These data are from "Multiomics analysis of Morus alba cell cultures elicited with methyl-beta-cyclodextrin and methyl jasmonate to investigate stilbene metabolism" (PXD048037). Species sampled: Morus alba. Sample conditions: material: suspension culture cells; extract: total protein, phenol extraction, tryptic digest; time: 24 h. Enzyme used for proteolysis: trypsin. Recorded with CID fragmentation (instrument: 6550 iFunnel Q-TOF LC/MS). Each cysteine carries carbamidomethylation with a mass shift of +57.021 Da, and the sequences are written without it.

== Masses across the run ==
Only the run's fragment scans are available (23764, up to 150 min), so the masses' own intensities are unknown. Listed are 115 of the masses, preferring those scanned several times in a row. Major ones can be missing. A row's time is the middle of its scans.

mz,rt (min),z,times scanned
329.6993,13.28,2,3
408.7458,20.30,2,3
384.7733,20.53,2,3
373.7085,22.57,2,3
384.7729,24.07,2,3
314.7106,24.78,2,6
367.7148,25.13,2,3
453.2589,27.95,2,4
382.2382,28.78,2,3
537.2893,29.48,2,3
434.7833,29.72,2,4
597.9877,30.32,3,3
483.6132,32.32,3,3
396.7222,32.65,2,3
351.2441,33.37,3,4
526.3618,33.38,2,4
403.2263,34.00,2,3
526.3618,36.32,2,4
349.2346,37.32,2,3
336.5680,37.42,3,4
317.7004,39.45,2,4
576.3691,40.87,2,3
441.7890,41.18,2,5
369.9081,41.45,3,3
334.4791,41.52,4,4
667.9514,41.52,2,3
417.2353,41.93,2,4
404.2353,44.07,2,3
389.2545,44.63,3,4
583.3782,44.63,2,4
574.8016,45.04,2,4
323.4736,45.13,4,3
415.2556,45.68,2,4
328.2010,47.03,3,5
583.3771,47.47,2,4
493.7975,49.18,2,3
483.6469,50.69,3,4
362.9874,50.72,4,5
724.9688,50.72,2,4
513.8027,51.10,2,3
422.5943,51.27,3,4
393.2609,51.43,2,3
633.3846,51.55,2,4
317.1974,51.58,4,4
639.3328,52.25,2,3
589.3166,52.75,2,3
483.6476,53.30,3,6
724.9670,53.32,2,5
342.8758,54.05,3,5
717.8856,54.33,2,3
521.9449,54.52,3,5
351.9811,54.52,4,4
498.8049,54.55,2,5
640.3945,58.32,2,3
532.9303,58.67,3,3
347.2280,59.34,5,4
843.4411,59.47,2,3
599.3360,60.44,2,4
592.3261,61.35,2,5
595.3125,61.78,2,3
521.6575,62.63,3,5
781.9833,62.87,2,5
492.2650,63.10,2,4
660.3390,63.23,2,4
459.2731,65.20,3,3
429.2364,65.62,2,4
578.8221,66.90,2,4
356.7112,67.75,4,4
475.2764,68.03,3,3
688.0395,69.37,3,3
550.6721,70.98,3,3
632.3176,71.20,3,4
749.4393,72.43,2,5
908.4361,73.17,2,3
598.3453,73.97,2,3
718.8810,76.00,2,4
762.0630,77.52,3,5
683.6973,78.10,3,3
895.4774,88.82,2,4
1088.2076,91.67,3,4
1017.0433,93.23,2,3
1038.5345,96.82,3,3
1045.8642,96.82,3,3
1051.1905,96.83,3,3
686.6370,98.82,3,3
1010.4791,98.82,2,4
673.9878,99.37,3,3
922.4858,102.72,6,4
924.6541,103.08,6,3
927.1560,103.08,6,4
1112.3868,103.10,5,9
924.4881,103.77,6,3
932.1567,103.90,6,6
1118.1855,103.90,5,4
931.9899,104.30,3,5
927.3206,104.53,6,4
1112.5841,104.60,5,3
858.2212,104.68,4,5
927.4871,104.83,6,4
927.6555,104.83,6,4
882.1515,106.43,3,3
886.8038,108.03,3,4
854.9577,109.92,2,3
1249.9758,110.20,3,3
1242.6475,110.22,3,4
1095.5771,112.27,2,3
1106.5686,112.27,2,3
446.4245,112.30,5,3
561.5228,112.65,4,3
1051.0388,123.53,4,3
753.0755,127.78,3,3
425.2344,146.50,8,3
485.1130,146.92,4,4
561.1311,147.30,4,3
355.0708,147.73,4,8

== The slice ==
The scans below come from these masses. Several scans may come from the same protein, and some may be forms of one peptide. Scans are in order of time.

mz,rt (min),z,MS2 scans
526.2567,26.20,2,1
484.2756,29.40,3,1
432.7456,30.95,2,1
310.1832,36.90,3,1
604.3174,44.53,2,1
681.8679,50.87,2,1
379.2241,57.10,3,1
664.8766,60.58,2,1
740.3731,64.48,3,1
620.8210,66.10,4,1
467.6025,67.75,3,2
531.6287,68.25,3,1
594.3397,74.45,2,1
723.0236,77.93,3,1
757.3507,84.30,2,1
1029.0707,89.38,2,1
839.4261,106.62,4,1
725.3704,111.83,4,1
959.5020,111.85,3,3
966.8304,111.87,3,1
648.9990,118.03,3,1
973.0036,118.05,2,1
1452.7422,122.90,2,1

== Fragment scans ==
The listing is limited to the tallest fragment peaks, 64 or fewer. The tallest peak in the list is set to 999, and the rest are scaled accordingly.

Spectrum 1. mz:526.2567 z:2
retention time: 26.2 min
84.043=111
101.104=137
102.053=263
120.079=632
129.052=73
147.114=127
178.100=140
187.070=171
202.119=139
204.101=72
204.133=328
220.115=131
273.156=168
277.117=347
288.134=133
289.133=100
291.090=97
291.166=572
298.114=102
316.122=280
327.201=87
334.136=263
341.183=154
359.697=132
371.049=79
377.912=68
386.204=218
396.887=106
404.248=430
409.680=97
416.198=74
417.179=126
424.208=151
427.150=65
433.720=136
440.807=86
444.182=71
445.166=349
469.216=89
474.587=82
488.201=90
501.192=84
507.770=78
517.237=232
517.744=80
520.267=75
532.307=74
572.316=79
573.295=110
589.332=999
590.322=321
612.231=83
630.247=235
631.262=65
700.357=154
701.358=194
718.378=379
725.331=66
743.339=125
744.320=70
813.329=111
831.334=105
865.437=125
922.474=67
Fragment matches: y1 (147.114) | y2 (204.133) | y3 (291.166) | y4 (404.248) | y5 (532.307) | y6 (589.332) | y7 (718.378) | y7^2+ (359.697) | y8 (865.437) | y9 (922.474) | b2 (187.070) | b3 (334.136) | y3-18 (273.156) | y7-18 (700.357) | y7-17 (701.358) | b4-18 (445.166) | b6-18 (630.247) | b7-18 (743.339) | b7-17 (744.320) | a1 (102.053) | prec-17^2+ (517.744) | int FE (277.117) | int GQIS (386.204) | Imm-E-18 (84.043) | Imm-F (120.079)
Interpretation: EGFEGQISGK (confident)

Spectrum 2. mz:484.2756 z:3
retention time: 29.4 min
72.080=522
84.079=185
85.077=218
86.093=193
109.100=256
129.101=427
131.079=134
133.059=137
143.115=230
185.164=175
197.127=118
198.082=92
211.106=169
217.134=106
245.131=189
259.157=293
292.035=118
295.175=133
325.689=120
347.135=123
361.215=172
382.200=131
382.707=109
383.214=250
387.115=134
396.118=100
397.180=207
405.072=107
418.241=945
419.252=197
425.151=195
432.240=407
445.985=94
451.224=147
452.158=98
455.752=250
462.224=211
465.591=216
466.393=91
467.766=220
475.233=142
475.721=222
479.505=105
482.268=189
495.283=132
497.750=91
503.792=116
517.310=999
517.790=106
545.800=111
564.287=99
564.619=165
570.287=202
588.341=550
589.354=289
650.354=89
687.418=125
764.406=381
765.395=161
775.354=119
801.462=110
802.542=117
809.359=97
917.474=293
Fragment matches: y3 (361.215) | y4 (418.241) | y5 (517.310) | y5^2+ (259.157) | y6 (588.341) | y7 (687.418) | y8 (801.462) | b6 (482.268) | b8 (650.354) | b8^2+ (325.689) | b9 (764.406) | b9^2+ (382.707) | b10^2+ (432.240) | b11^2+ (467.766) | b13^2+ (545.800) | b11-17 (917.474) | Imm-V (72.080)
Interpretation: KAPGGAPANVAVGVSR (probable)

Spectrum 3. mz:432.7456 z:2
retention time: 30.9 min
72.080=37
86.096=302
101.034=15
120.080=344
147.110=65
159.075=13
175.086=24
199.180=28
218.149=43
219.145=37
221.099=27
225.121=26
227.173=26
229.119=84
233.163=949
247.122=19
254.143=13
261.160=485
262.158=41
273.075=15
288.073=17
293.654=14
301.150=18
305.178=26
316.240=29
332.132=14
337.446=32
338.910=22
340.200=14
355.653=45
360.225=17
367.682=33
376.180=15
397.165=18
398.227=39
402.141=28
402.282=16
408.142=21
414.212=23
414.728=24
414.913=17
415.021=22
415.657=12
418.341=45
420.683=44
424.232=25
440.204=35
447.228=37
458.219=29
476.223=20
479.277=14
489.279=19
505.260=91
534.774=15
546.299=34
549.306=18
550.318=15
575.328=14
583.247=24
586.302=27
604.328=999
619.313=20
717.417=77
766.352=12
Fragment matches: y1 (147.110) | y2 (218.149) | y3 (305.178) | y5 (505.260) | y6 (604.328) | y7 (717.417) | b2 (261.160) | b3 (360.225) | b4 (489.279) | a2 (233.163) | prec-17^2+ (424.232) | int AS (159.075) | int VE (229.119) | Imm-V (72.080) | Imm-L/I (86.096) | Imm-F (120.080)
Interpretation: FIVEASAK (confident)

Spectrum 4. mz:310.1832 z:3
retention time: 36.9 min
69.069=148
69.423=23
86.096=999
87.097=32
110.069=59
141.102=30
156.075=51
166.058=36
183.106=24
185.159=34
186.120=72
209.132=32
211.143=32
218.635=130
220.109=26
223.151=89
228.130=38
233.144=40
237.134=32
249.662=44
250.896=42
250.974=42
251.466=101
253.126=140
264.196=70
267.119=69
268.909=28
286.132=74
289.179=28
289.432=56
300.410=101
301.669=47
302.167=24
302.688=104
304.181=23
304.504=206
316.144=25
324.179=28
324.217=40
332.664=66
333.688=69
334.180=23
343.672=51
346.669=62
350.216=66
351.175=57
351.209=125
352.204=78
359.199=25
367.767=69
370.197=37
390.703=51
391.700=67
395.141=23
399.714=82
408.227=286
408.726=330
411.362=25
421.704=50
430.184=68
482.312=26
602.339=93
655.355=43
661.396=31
Fragment matches: y1 (156.075) | y2 (253.126) | y3 (352.204) | y4^2+ (233.144) | y5 (602.339) | y5^2+ (301.669) | y6^2+ (351.209) | y7^2+ (408.227) | b2 (228.130) | b5^2+ (289.179) | y7-17^2+ (399.714) | prec-18^3+ (304.181) | prec-17^3+ (304.504) | int VH (237.134) | int VHL (350.216) | int NVH (351.175) | Imm-L/I (86.096) | Imm-H (110.069)
Interpretation: INVHLVPH (confident)

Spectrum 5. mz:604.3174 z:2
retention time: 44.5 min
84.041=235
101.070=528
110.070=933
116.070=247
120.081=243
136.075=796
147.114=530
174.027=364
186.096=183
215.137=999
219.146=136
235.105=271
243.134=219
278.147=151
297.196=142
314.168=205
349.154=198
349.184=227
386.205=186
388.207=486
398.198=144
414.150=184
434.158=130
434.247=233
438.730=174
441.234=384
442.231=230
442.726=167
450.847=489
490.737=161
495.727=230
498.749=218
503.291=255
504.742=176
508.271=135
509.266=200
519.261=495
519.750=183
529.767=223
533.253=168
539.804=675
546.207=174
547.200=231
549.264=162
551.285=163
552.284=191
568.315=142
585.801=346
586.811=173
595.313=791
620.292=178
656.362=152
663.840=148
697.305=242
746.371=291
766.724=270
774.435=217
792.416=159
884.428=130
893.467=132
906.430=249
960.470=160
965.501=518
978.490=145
Fragment matches: y1 (147.114) | y3 (349.184) | y5 (551.285) | y9 (965.501) | y10^2+ (539.804) | b2 (243.134) | b3 (314.168) | y7-18^2+ (388.207) | y8-18^2+ (438.730) | a2 (215.137) | prec-18^2+ (595.313)
Interpretation: EIATQ(deam)ITTAMK (possible) or EIATQITTAMK via the M+1 peak (unlikely)
Either deamidation, or the instrument picked a heavier isotope.

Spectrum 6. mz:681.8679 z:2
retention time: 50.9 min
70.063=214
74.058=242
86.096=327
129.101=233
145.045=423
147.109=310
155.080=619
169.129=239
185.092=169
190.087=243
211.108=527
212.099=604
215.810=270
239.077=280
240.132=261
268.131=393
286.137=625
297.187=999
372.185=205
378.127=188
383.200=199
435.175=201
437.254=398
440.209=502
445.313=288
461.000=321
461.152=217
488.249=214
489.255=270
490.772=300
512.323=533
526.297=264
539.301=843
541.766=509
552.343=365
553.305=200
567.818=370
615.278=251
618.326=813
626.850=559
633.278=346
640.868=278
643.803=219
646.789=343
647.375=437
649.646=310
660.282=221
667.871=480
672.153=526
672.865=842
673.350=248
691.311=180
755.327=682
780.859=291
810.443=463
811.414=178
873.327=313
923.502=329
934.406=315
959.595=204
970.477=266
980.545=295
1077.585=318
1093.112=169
Fragment matches: -
Interpretation: unknown

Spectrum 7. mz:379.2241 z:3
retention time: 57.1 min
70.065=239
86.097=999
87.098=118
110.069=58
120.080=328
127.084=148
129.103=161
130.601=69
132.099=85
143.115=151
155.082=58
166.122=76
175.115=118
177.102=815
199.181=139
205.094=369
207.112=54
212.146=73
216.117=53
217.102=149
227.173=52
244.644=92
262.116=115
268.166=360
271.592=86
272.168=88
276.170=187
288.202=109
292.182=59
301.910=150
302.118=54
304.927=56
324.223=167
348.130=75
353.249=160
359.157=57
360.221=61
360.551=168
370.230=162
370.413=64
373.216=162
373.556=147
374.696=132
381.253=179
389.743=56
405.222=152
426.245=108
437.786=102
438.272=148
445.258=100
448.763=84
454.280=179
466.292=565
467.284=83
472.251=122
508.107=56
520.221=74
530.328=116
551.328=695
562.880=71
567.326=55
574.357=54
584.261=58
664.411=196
Fragment matches: y2^2+ (130.601) | y4 (454.280) | y5 (551.328) | y5^2+ (276.170) | y6 (664.411) | y8^2+ (437.786) | y9^2+ (466.292) | b2 (205.094) | b3 (262.116) | b5 (472.251) | y1-18 (129.103) | b6-18 (567.326) | a2 (177.102) | prec-18^3+ (373.216) | prec-17^3+ (373.556) | int GP (155.082) | int LL-28 (199.181) | int LL (227.173) | int GPL (268.166) | int LPGH (405.222) | Imm-P (70.065) | Imm-L/I (86.097) | Imm-H (110.069) | Imm-F (120.080) | Imm-L/I 13C (87.098)
Interpretation: GFGPLLPGHLK (probable)

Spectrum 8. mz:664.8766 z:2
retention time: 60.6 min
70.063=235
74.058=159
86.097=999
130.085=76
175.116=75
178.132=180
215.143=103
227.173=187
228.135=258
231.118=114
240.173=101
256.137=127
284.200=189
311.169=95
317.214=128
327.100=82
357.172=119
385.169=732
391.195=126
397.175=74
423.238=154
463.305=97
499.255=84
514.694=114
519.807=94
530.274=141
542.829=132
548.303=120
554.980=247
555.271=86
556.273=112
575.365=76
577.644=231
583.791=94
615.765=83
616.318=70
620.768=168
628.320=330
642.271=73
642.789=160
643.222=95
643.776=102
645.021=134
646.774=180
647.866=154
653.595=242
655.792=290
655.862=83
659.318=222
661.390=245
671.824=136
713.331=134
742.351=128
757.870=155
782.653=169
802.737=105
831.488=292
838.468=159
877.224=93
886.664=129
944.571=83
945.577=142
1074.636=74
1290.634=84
Fragment matches: y5 (548.303) | y6 (661.390) | y8 (831.488) | y9 (944.571) | b3 (385.169) | b5 (555.271) | b8 (838.468) | y1-17 (130.085) | a2 (228.135) | a3 (357.172) | prec-18^2+ (655.862) | Imm-T (74.058) | Imm-L/I (86.097)
Interpretation: (fo)-NIEIGIIGTDKK (probable)

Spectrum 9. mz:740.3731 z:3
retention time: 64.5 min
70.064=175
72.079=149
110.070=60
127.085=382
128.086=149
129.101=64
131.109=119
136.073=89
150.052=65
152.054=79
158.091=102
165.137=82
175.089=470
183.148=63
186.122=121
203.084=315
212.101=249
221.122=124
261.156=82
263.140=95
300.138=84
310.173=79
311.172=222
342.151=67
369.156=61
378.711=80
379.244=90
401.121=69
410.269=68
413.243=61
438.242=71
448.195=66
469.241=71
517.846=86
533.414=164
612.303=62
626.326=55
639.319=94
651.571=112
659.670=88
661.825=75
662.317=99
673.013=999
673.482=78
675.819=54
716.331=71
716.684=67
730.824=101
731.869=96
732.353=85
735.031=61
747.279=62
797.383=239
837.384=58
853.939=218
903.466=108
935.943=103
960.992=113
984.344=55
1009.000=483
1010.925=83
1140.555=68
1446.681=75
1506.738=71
Fragment matches: y2 (310.173) | y4 (438.242) | y14^2+ (731.869) | y15^2+ (797.383) | y16^2+ (853.939) | y17^2+ (903.466) | y19^2+ (1009.000) | y19^3+ (673.013) | y20^3+ (716.684) | b2 (203.084) | b3 (300.138) | b6 (626.326) | y1-18 (129.101) | b14-17^2+ (732.353) | a2 (175.089) | int PNV (311.172) | Imm-P (70.064) | Imm-V (72.079) | Imm-Y (136.073)
Interpretation: AMPNVLMLRPADGNETAGAYK (probable)

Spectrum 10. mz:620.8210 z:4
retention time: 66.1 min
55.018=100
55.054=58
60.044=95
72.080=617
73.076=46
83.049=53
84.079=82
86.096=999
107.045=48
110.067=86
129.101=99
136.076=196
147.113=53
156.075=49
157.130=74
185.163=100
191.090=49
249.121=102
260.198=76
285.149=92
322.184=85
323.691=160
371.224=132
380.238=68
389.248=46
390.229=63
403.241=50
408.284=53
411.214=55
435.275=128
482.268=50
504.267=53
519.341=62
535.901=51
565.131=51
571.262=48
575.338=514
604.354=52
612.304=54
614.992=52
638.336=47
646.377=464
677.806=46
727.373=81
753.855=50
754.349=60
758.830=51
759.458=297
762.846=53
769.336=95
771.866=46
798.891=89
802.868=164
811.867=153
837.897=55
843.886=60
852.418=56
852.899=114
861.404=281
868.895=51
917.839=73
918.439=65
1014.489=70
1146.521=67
Fragment matches: y1 (147.113) | y2 (260.198) | y5 (575.338) | y6 (646.377) | y6^2+ (323.691) | y7 (759.458) | y7^2+ (380.238) | b3 (322.184) | b4 (435.275) | b6 (727.373) | b9 (1014.489) | b14^2+ (811.867) | b15^2+ (861.404) | b16^3+ (612.304) | y1-18 (129.101) | y3-18 (371.224) | b12-18^2+ (677.806) | b14-18^2+ (802.868) | b15-17^2+ (852.899) | Imm-S (60.044) | Imm-V (72.080) | Imm-L/I (86.096) | Imm-Y (136.076)
Interpretation: LAHLYETGEDKDYSVLASVELK (probable)

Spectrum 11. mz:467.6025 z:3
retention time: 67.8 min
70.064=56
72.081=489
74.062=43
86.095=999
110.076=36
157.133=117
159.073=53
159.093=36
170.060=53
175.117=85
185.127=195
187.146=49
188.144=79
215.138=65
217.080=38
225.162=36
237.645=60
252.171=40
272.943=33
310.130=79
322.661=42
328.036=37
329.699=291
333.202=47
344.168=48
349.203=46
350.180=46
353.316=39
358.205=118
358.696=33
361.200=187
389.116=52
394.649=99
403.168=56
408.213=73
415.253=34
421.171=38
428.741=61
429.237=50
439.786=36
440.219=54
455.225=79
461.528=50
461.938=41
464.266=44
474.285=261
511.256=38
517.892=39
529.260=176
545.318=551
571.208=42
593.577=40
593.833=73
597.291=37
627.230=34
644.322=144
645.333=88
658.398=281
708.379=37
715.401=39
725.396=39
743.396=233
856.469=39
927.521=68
Fragment matches: -
Interpretation: no confident match

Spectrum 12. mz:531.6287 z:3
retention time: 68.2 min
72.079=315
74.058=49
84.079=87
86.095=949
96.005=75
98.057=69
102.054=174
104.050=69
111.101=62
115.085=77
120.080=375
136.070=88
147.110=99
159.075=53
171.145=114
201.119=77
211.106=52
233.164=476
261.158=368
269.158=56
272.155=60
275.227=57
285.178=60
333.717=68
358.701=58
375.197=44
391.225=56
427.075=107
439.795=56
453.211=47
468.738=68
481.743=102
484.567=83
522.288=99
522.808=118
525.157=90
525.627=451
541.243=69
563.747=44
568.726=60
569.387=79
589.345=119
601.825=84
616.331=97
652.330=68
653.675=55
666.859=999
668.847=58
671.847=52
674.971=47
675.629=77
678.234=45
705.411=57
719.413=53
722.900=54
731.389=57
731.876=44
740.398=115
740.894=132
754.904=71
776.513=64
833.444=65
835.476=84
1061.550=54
Fragment matches: y1 (147.110) | y1^2+ (74.058) | y7 (833.444) | y8^2+ (481.743) | y9 (1061.550) | y11^2+ (616.331) | y12^2+ (666.859) | y13^2+ (740.398) | b2 (261.158) | y9-18^2+ (522.288) | y13-18^2+ (731.389) | y13-17^2+ (731.876) | a2 (233.164) | prec-18^3+ (525.627) | int TG (159.075) | int TGI (272.155) | Imm-V (72.079) | Imm-K-17 (84.079) | Imm-L/I (86.095) | Imm-E (102.054) | Imm-M (104.050) | Imm-F (120.080) | y13^2+ 13C (740.894)
Interpretation: LFTGIVEEMGQIKK (probable)

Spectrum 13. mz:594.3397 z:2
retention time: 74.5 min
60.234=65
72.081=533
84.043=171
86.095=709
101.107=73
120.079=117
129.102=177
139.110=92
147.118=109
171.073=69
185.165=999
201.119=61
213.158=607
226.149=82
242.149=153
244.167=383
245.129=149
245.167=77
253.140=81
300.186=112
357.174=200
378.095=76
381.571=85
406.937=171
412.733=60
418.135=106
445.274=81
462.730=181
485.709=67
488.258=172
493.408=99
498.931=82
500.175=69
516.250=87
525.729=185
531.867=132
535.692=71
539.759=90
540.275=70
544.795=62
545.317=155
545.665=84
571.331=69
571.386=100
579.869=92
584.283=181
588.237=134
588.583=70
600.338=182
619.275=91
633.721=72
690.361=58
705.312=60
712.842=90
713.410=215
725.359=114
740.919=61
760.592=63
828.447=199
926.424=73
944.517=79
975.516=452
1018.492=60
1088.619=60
Fragment matches: y2 (244.167) | y5 (600.338) | y6 (713.410) | y7 (828.447) | y8 (975.516) | y8^2+ (488.258) | y9 (1088.619) | y9^2+ (544.795) | b2 (213.158) | b8 (944.517) | y1-18 (129.102) | a2 (185.165) | Imm-V (72.081) | Imm-E-18 (84.043) | Imm-L/I (86.095) | Imm-K (101.107) | Imm-F (120.079)
Interpretation: VLFDLNEIPK (confident)

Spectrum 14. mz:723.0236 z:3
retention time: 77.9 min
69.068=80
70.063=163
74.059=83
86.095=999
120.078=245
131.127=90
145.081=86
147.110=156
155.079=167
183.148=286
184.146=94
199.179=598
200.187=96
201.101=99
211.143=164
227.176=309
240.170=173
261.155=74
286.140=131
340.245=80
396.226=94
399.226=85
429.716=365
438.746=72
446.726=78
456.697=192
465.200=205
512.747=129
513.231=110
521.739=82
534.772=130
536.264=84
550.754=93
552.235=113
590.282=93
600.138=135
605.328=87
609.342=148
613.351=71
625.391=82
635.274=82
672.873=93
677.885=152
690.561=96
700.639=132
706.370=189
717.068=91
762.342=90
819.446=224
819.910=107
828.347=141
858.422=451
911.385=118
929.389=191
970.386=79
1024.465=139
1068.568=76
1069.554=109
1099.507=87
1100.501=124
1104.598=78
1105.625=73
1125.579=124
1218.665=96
Fragment matches: y1 (147.110) | y1^2+ (74.059) | y8 (858.422) | y8^2+ (429.716) | y10 (1068.568) | y10^2+ (534.772) | y11 (1125.579) | b5 (552.235) | b7 (828.347) | b8 (929.389) | b8^2+ (465.200) | b9^2+ (521.739) | b10 (1099.507) | b8-18 (911.385) | b9-18 (1024.465) | b9-18^2+ (512.747) | int GP (155.079) | int PI-28 (183.148) | int PI (211.143) | int DIG (286.140) | Imm-P (70.063) | Imm-L/I (86.095) | Imm-F (120.078)
Interpretation: DHAEVEFTIGPIPVDDDIGK (probable)

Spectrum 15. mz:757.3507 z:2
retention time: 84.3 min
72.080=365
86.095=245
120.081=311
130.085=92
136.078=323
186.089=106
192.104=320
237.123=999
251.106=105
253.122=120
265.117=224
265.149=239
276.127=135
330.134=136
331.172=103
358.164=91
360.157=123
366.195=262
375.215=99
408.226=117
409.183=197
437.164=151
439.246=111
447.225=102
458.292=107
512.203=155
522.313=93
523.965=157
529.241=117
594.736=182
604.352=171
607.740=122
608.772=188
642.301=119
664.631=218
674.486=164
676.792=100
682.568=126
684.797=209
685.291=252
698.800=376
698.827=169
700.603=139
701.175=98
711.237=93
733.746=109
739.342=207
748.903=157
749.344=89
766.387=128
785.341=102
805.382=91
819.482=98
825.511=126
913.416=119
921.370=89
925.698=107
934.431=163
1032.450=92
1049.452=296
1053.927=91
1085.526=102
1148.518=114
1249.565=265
Fragment matches: -
Interpretation: no reliable match

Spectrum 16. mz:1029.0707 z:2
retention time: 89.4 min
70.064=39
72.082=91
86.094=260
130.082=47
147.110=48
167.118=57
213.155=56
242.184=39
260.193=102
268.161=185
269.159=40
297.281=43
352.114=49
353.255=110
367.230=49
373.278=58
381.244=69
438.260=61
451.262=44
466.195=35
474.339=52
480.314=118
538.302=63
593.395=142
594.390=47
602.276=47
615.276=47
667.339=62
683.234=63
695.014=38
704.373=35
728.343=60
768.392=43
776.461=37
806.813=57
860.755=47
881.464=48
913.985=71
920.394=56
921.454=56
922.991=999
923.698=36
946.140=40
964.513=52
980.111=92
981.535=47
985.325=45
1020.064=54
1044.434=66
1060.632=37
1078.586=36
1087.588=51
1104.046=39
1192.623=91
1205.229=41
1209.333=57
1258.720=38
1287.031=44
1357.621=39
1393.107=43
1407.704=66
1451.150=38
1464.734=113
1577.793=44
Fragment matches: y1 (147.110) | y2 (260.193) | y3 (373.278) | y9 (964.513) | y11 (1192.623) | y14 (1407.704) | y14^2+ (704.373) | y15 (1464.734) | y16 (1577.793) | y19^2+ (922.991) | b2 (213.155) | b4 (367.230) | b5 (480.314) | b6 (593.395) | y2-18 (242.184) | y13-17^2+ (667.339) | y19-18^2+ (913.985) | b9-18 (776.461) | prec-18^2+ (1020.064) | int LPG (268.161) | int LPGL (381.244) | Imm-P (70.064) | Imm-V (72.082) | Imm-L/I (86.094)
Interpretation: VLPGLLGGSADLASSNMTLLK (confident)

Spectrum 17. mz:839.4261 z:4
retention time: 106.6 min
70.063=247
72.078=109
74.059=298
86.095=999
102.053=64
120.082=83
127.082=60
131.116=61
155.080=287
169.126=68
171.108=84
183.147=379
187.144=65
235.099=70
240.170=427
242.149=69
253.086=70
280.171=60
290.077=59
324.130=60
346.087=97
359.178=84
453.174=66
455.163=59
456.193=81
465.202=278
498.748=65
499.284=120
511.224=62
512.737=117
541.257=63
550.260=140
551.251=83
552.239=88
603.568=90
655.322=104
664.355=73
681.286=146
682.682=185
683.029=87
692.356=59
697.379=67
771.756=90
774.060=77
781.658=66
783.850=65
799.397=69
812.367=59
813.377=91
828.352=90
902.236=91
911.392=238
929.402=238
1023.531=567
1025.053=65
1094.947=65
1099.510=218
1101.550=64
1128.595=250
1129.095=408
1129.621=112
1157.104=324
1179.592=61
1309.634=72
Compared with scan 14, the neutral mass is about 1187.63 Da heavier. The peaks in common include scan 14's b5, b7, b8, b8^2+, b10 and y1^2+. Moved by the same mass, divided by the ion's charge: that scan's y8^2+ to 1023.531 (y19^2+ here), y10^2+ to 1128.595 (y21^2+ here).
Fragment matches: y1^2+ (74.059) | y19^2+ (1023.531) | y19^3+ (682.682) | y21^2+ (1128.595) | y22^2+ (1157.104) | b3 (324.130) | b4 (453.174) | b5 (552.239) | b6 (681.286) | b7 (828.352) | b8 (929.402) | b8^2+ (465.202) | b10 (1099.510) | b10^2+ (550.260) | b12 (1309.634) | b12^2+ (655.322) | b8-18 (911.392) | b8-18^2+ (456.193) | b9-18^2+ (512.737) | b10-18^2+ (541.257) | int GP (155.080) | int QI (242.149) | int DDD (346.087) | Imm-P (70.063) | Imm-V (72.078) | Imm-L/I (86.095) | Imm-F (120.082) | y21^2+ 13C (1129.095)
Interpretation: DHAEVEFTIGPIPVDDDIGKEIATQITTAMK (probable)

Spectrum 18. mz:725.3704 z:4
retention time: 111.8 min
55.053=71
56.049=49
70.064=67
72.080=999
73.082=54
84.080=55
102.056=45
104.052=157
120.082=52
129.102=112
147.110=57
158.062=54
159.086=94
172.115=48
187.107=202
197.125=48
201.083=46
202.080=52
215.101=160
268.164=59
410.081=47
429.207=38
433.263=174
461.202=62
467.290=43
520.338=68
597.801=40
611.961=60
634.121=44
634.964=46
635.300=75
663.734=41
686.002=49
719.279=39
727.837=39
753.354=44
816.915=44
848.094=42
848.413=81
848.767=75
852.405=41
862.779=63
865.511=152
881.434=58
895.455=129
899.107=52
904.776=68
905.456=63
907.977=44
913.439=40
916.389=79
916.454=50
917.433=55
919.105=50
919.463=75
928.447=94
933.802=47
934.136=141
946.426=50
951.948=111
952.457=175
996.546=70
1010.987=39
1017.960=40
Fragment matches: y1 (147.110) | y4 (520.338) | y7 (865.511) | y7^2+ (433.263) | y8 (996.546) | y13^2+ (816.915) | y14^2+ (881.434) | y16^2+ (952.457) | y23^3+ (895.455) | y24^3+ (933.802) | b2 (215.101) | b16^2+ (916.454) | b17^2+ (951.948) | y1-18 (129.102) | a2 (187.107) | int PV (197.125) | int PVA (268.164) | Imm-P (70.064) | Imm-V (72.080) | Imm-K-17 (84.080) | Imm-E (102.056) | Imm-M (104.052) | Imm-F (120.082) | Imm-V 13C (73.082) | y24^3+ 13C (934.136)
Interpretation: VDVDELKPVAAEWEVEAMPTFLFLK plus a sodium ion in place of a proton (+21.982 Da), site not determined (possible)

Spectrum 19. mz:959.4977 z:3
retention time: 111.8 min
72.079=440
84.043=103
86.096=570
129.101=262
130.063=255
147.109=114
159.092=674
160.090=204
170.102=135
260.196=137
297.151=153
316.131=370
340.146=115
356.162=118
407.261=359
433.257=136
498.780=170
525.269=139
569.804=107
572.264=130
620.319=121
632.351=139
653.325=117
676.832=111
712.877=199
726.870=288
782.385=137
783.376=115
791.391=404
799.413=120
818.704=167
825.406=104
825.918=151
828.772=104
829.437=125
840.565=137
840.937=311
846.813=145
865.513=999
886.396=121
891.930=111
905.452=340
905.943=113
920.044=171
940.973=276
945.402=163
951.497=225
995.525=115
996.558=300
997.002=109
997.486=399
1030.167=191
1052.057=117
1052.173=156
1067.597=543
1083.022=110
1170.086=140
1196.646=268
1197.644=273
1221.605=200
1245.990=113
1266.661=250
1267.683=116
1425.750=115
Fragment matches: y2 (260.196) | y3 (407.261) | y7 (865.513) | y7^2+ (433.257) | y8 (996.558) | y8^2+ (498.780) | y9 (1067.597) | y10 (1196.646) | y12^2+ (712.877) | y15^2+ (905.943) | b7 (799.413) | b9 (995.525) | b12 (1266.661) | b13^2+ (726.870) | b14^2+ (791.391) | b15^2+ (840.937) | b16^2+ (905.452) | b17^2+ (940.973) | y1-18 (129.101) | b6-18 (653.325) | b7-17 (782.385) | b10-17^2+ (525.269) | b18-18^2+ (997.486) | b21-18^2+ (1170.086) | int EW (316.131) | Imm-V (72.079) | Imm-L/I (86.096) | Imm-W (159.092) | y10 13C (1197.644)
Interpretation: VDVDELKPVAAEWEVEAMPTFLFLK (confident)

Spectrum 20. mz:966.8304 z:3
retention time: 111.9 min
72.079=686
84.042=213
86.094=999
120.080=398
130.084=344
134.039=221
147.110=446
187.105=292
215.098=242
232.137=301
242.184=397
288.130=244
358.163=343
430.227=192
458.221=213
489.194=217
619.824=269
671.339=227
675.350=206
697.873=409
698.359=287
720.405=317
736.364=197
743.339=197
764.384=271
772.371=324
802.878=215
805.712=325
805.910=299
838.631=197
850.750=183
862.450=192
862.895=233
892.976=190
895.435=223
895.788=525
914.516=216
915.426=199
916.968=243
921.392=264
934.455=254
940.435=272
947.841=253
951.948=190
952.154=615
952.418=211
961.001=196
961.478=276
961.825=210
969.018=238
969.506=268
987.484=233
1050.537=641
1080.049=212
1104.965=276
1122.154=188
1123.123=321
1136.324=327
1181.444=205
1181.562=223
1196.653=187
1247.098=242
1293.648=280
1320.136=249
Fragment matches: b21^2+ (1320.136) | y1-17 (130.084) | y2-18 (242.184) | Imm-L/I (86.094) | Imm-F (120.080)
Interpretation: CWQTDPSQRPSFSSICRILRYIK (unlikely) or VDVDELKPVAAEWEVEAMPTFLFLK, carrying a sodium ion in place of a proton (+21.982 Da) at an undetermined site (unlikely)
Different peptides fit this precursor.

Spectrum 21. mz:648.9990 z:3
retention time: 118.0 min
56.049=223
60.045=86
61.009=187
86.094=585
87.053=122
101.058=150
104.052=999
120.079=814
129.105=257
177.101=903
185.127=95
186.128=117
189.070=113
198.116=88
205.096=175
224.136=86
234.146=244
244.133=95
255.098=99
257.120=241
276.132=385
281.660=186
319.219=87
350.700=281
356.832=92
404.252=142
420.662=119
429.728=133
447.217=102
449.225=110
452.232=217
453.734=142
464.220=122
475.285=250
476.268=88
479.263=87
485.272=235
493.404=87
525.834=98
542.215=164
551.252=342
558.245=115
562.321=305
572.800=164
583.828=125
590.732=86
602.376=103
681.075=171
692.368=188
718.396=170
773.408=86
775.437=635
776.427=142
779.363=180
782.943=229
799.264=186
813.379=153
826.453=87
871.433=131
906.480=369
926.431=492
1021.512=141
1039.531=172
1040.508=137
Fragment matches: y2 (234.146) | y4 (404.252) | y5 (475.285) | y6 (562.321) | y6^2+ (281.660) | y8 (718.396) | y9 (775.437) | y10 (906.480) | y10^2+ (453.734) | b2 (205.096) | b3 (276.132) | b6 (551.252) | b8 (779.363) | b9 (926.431) | b10 (1039.531) | y8-18^2+ (350.700) | b10-18 (1021.512) | a2 (177.101) | int AI (185.127) | Imm-S (60.045) | Imm-L/I (86.094) | Imm-M (104.052) | Imm-F (120.079)
Interpretation: GFAGFAIDFLMGGVSAAVSK (confident)

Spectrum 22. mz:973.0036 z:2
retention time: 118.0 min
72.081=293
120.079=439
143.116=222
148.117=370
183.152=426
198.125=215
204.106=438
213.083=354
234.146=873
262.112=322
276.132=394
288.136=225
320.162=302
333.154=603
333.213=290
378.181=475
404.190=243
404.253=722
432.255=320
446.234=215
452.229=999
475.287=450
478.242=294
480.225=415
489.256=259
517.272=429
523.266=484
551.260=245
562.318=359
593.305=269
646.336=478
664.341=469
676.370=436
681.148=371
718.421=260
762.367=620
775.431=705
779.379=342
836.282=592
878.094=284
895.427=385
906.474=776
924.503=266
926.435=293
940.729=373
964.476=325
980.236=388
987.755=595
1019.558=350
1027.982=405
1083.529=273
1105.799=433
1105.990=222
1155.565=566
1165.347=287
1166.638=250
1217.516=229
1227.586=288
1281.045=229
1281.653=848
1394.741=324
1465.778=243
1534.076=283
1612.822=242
Same neutral mass as scan 21, at another charge and at about the same time. Recurring here: that scan's b8, b9, y2, y4, y5, y6, y9 and y10.
Fragment matches: y2 (234.146) | y3 (333.213) | y4 (404.253) | y5 (475.287) | y6 (562.318) | y8 (718.421) | y9 (775.431) | y10 (906.474) | y11 (1019.558) | y12 (1166.638) | y13 (1281.653) | y14 (1394.741) | y15 (1465.778) | y16 (1612.822) | b3 (276.132) | b4 (333.154) | b5 (480.225) | b6 (551.260) | b7 (664.341) | b8 (779.379) | b9 (926.435) | b12 (1227.586) | b7-18 (646.336) | a5 (452.229) | a6 (523.266) | prec-17^2+ (964.476) | Imm-V (72.081) | Imm-F (120.079)
Interpretation: GFAGFAIDFLMGGVSAAVSK (confident)

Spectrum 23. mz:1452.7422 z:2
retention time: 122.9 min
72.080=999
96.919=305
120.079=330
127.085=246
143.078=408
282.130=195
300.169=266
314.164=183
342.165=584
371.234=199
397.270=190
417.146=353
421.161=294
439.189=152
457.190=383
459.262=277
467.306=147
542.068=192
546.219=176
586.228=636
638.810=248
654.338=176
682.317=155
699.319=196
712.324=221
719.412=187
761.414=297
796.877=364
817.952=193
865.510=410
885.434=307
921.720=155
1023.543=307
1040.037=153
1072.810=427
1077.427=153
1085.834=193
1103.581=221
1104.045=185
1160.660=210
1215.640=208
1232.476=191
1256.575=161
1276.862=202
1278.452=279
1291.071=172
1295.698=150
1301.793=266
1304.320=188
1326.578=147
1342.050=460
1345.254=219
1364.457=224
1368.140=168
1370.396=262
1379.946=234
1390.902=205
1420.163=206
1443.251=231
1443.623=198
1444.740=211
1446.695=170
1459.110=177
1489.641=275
Fragment matches: y7 (865.510) | y11 (1295.698) | y19^2+ (1103.581) | b3 (342.165) | b4 (457.190) | b5 (586.228) | b6 (699.319) | b9 (1023.543) | y21-18^2+ (1215.640) | b4-18 (439.189) | b14-17^2+ (796.877) | int PTFLFL (719.412) | Imm-V (72.080) | Imm-F (120.079)
Interpretation: (fo)-VDVDELKPVAAEWEVEAMPTFLFLK (possible)

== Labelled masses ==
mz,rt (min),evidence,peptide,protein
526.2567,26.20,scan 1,EGFEGQISGK,Proteasome subunit alpha type (W9R4F2)
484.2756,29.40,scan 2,KAPGGAPANVAVGVSR,fructokinase (W9SXQ4)
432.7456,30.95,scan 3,FIVEASAK,NmrA-like domain-containing protein (W9QRT5)
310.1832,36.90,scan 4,INVHLVPH,alpha-mannosidase (W9R0T3)
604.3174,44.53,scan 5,EIATQ(deam)ITTAMK (only a guess),"alpha-mannosidase (W9R0T3), if the peptide is right"
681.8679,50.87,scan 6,unlabelled,-
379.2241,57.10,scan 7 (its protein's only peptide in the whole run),GFGPLLPGHLK,Ornithine aminotransferase (W9RH73) (rests on one peptide)
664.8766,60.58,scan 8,(fo)-NIEIGIIGTDKK,Proteasome subunit alpha type (W9R4F2)
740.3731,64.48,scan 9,AMPNVLMLRPADGNETAGAYK,transketolase (W9RGS5)
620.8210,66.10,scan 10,LAHLYETGEDKDYSVLASVELK,alpha-mannosidase (W9R0T3)
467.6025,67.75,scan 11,unlabelled,-
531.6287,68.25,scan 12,LFTGIVEEMGQIKK,Riboflavin synthase (W9STD1)
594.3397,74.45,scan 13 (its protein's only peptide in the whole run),VLFDLNEIPK,Multiple C2 and transmembrane domain-containing protein 2 (W9SID2) (rests on one peptide)
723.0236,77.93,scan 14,DHAEVEFTIGPIPVDDDIGK,alpha-mannosidase (W9R0T3)
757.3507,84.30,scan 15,unlabelled,-
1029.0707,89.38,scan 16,VLPGLLGGSADLASSNMTLLK,transketolase (W9RGS5)
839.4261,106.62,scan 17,DHAEVEFTIGPIPVDDDIGKEIATQITTAMK,alpha-mannosidase (W9R0T3)
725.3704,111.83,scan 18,"VDVDELKPVAAEWEVEAMPTFLFLK plus a sodium ion in place of a proton (+21.982 Da), site not determined (only a guess)","Thioredoxin H-type 1 (W9S3Z3), if the peptide is right"
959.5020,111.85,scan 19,VDVDELKPVAAEWEVEAMPTFLFLK,Thioredoxin H-type 1 (W9S3Z3)
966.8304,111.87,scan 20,CWQTDPSQRPSFSSICRILRYIK (only a guess),-
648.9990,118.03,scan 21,GFAGFAIDFLMGGVSAAVSK,ADP/ATP translocase (W9RQZ1)
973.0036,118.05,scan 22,GFAGFAIDFLMGGVSAAVSK,ADP/ATP translocase (W9RQZ1)
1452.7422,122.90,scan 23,(fo)-VDVDELKPVAAEWEVEAMPTFLFLK (only a guess),"Thioredoxin H-type 1 (W9S3Z3), if the peptide is right"

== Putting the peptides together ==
- Scans 1 and 8: 2 peptides of Proteasome subunit alpha type (L484_009634, W9R4F2, Morus notabilis). These scans cover residues 197-218 of its 238 residues.
- Scans 4, 10, 14 and 17: 4 peptides of alpha-mannosidase (L484_008682, W9R0T3, Morus notabilis). These scans cover residues 32-39, 578-608 and 793-814 of its 891 residues. Scan 5 may belong here too.
- Scans 9 and 16: 2 peptides of transketolase (L484_025582, W9RGS5, Morus notabilis). These scans cover residues 452-472 and 567-587 of its 746 residues.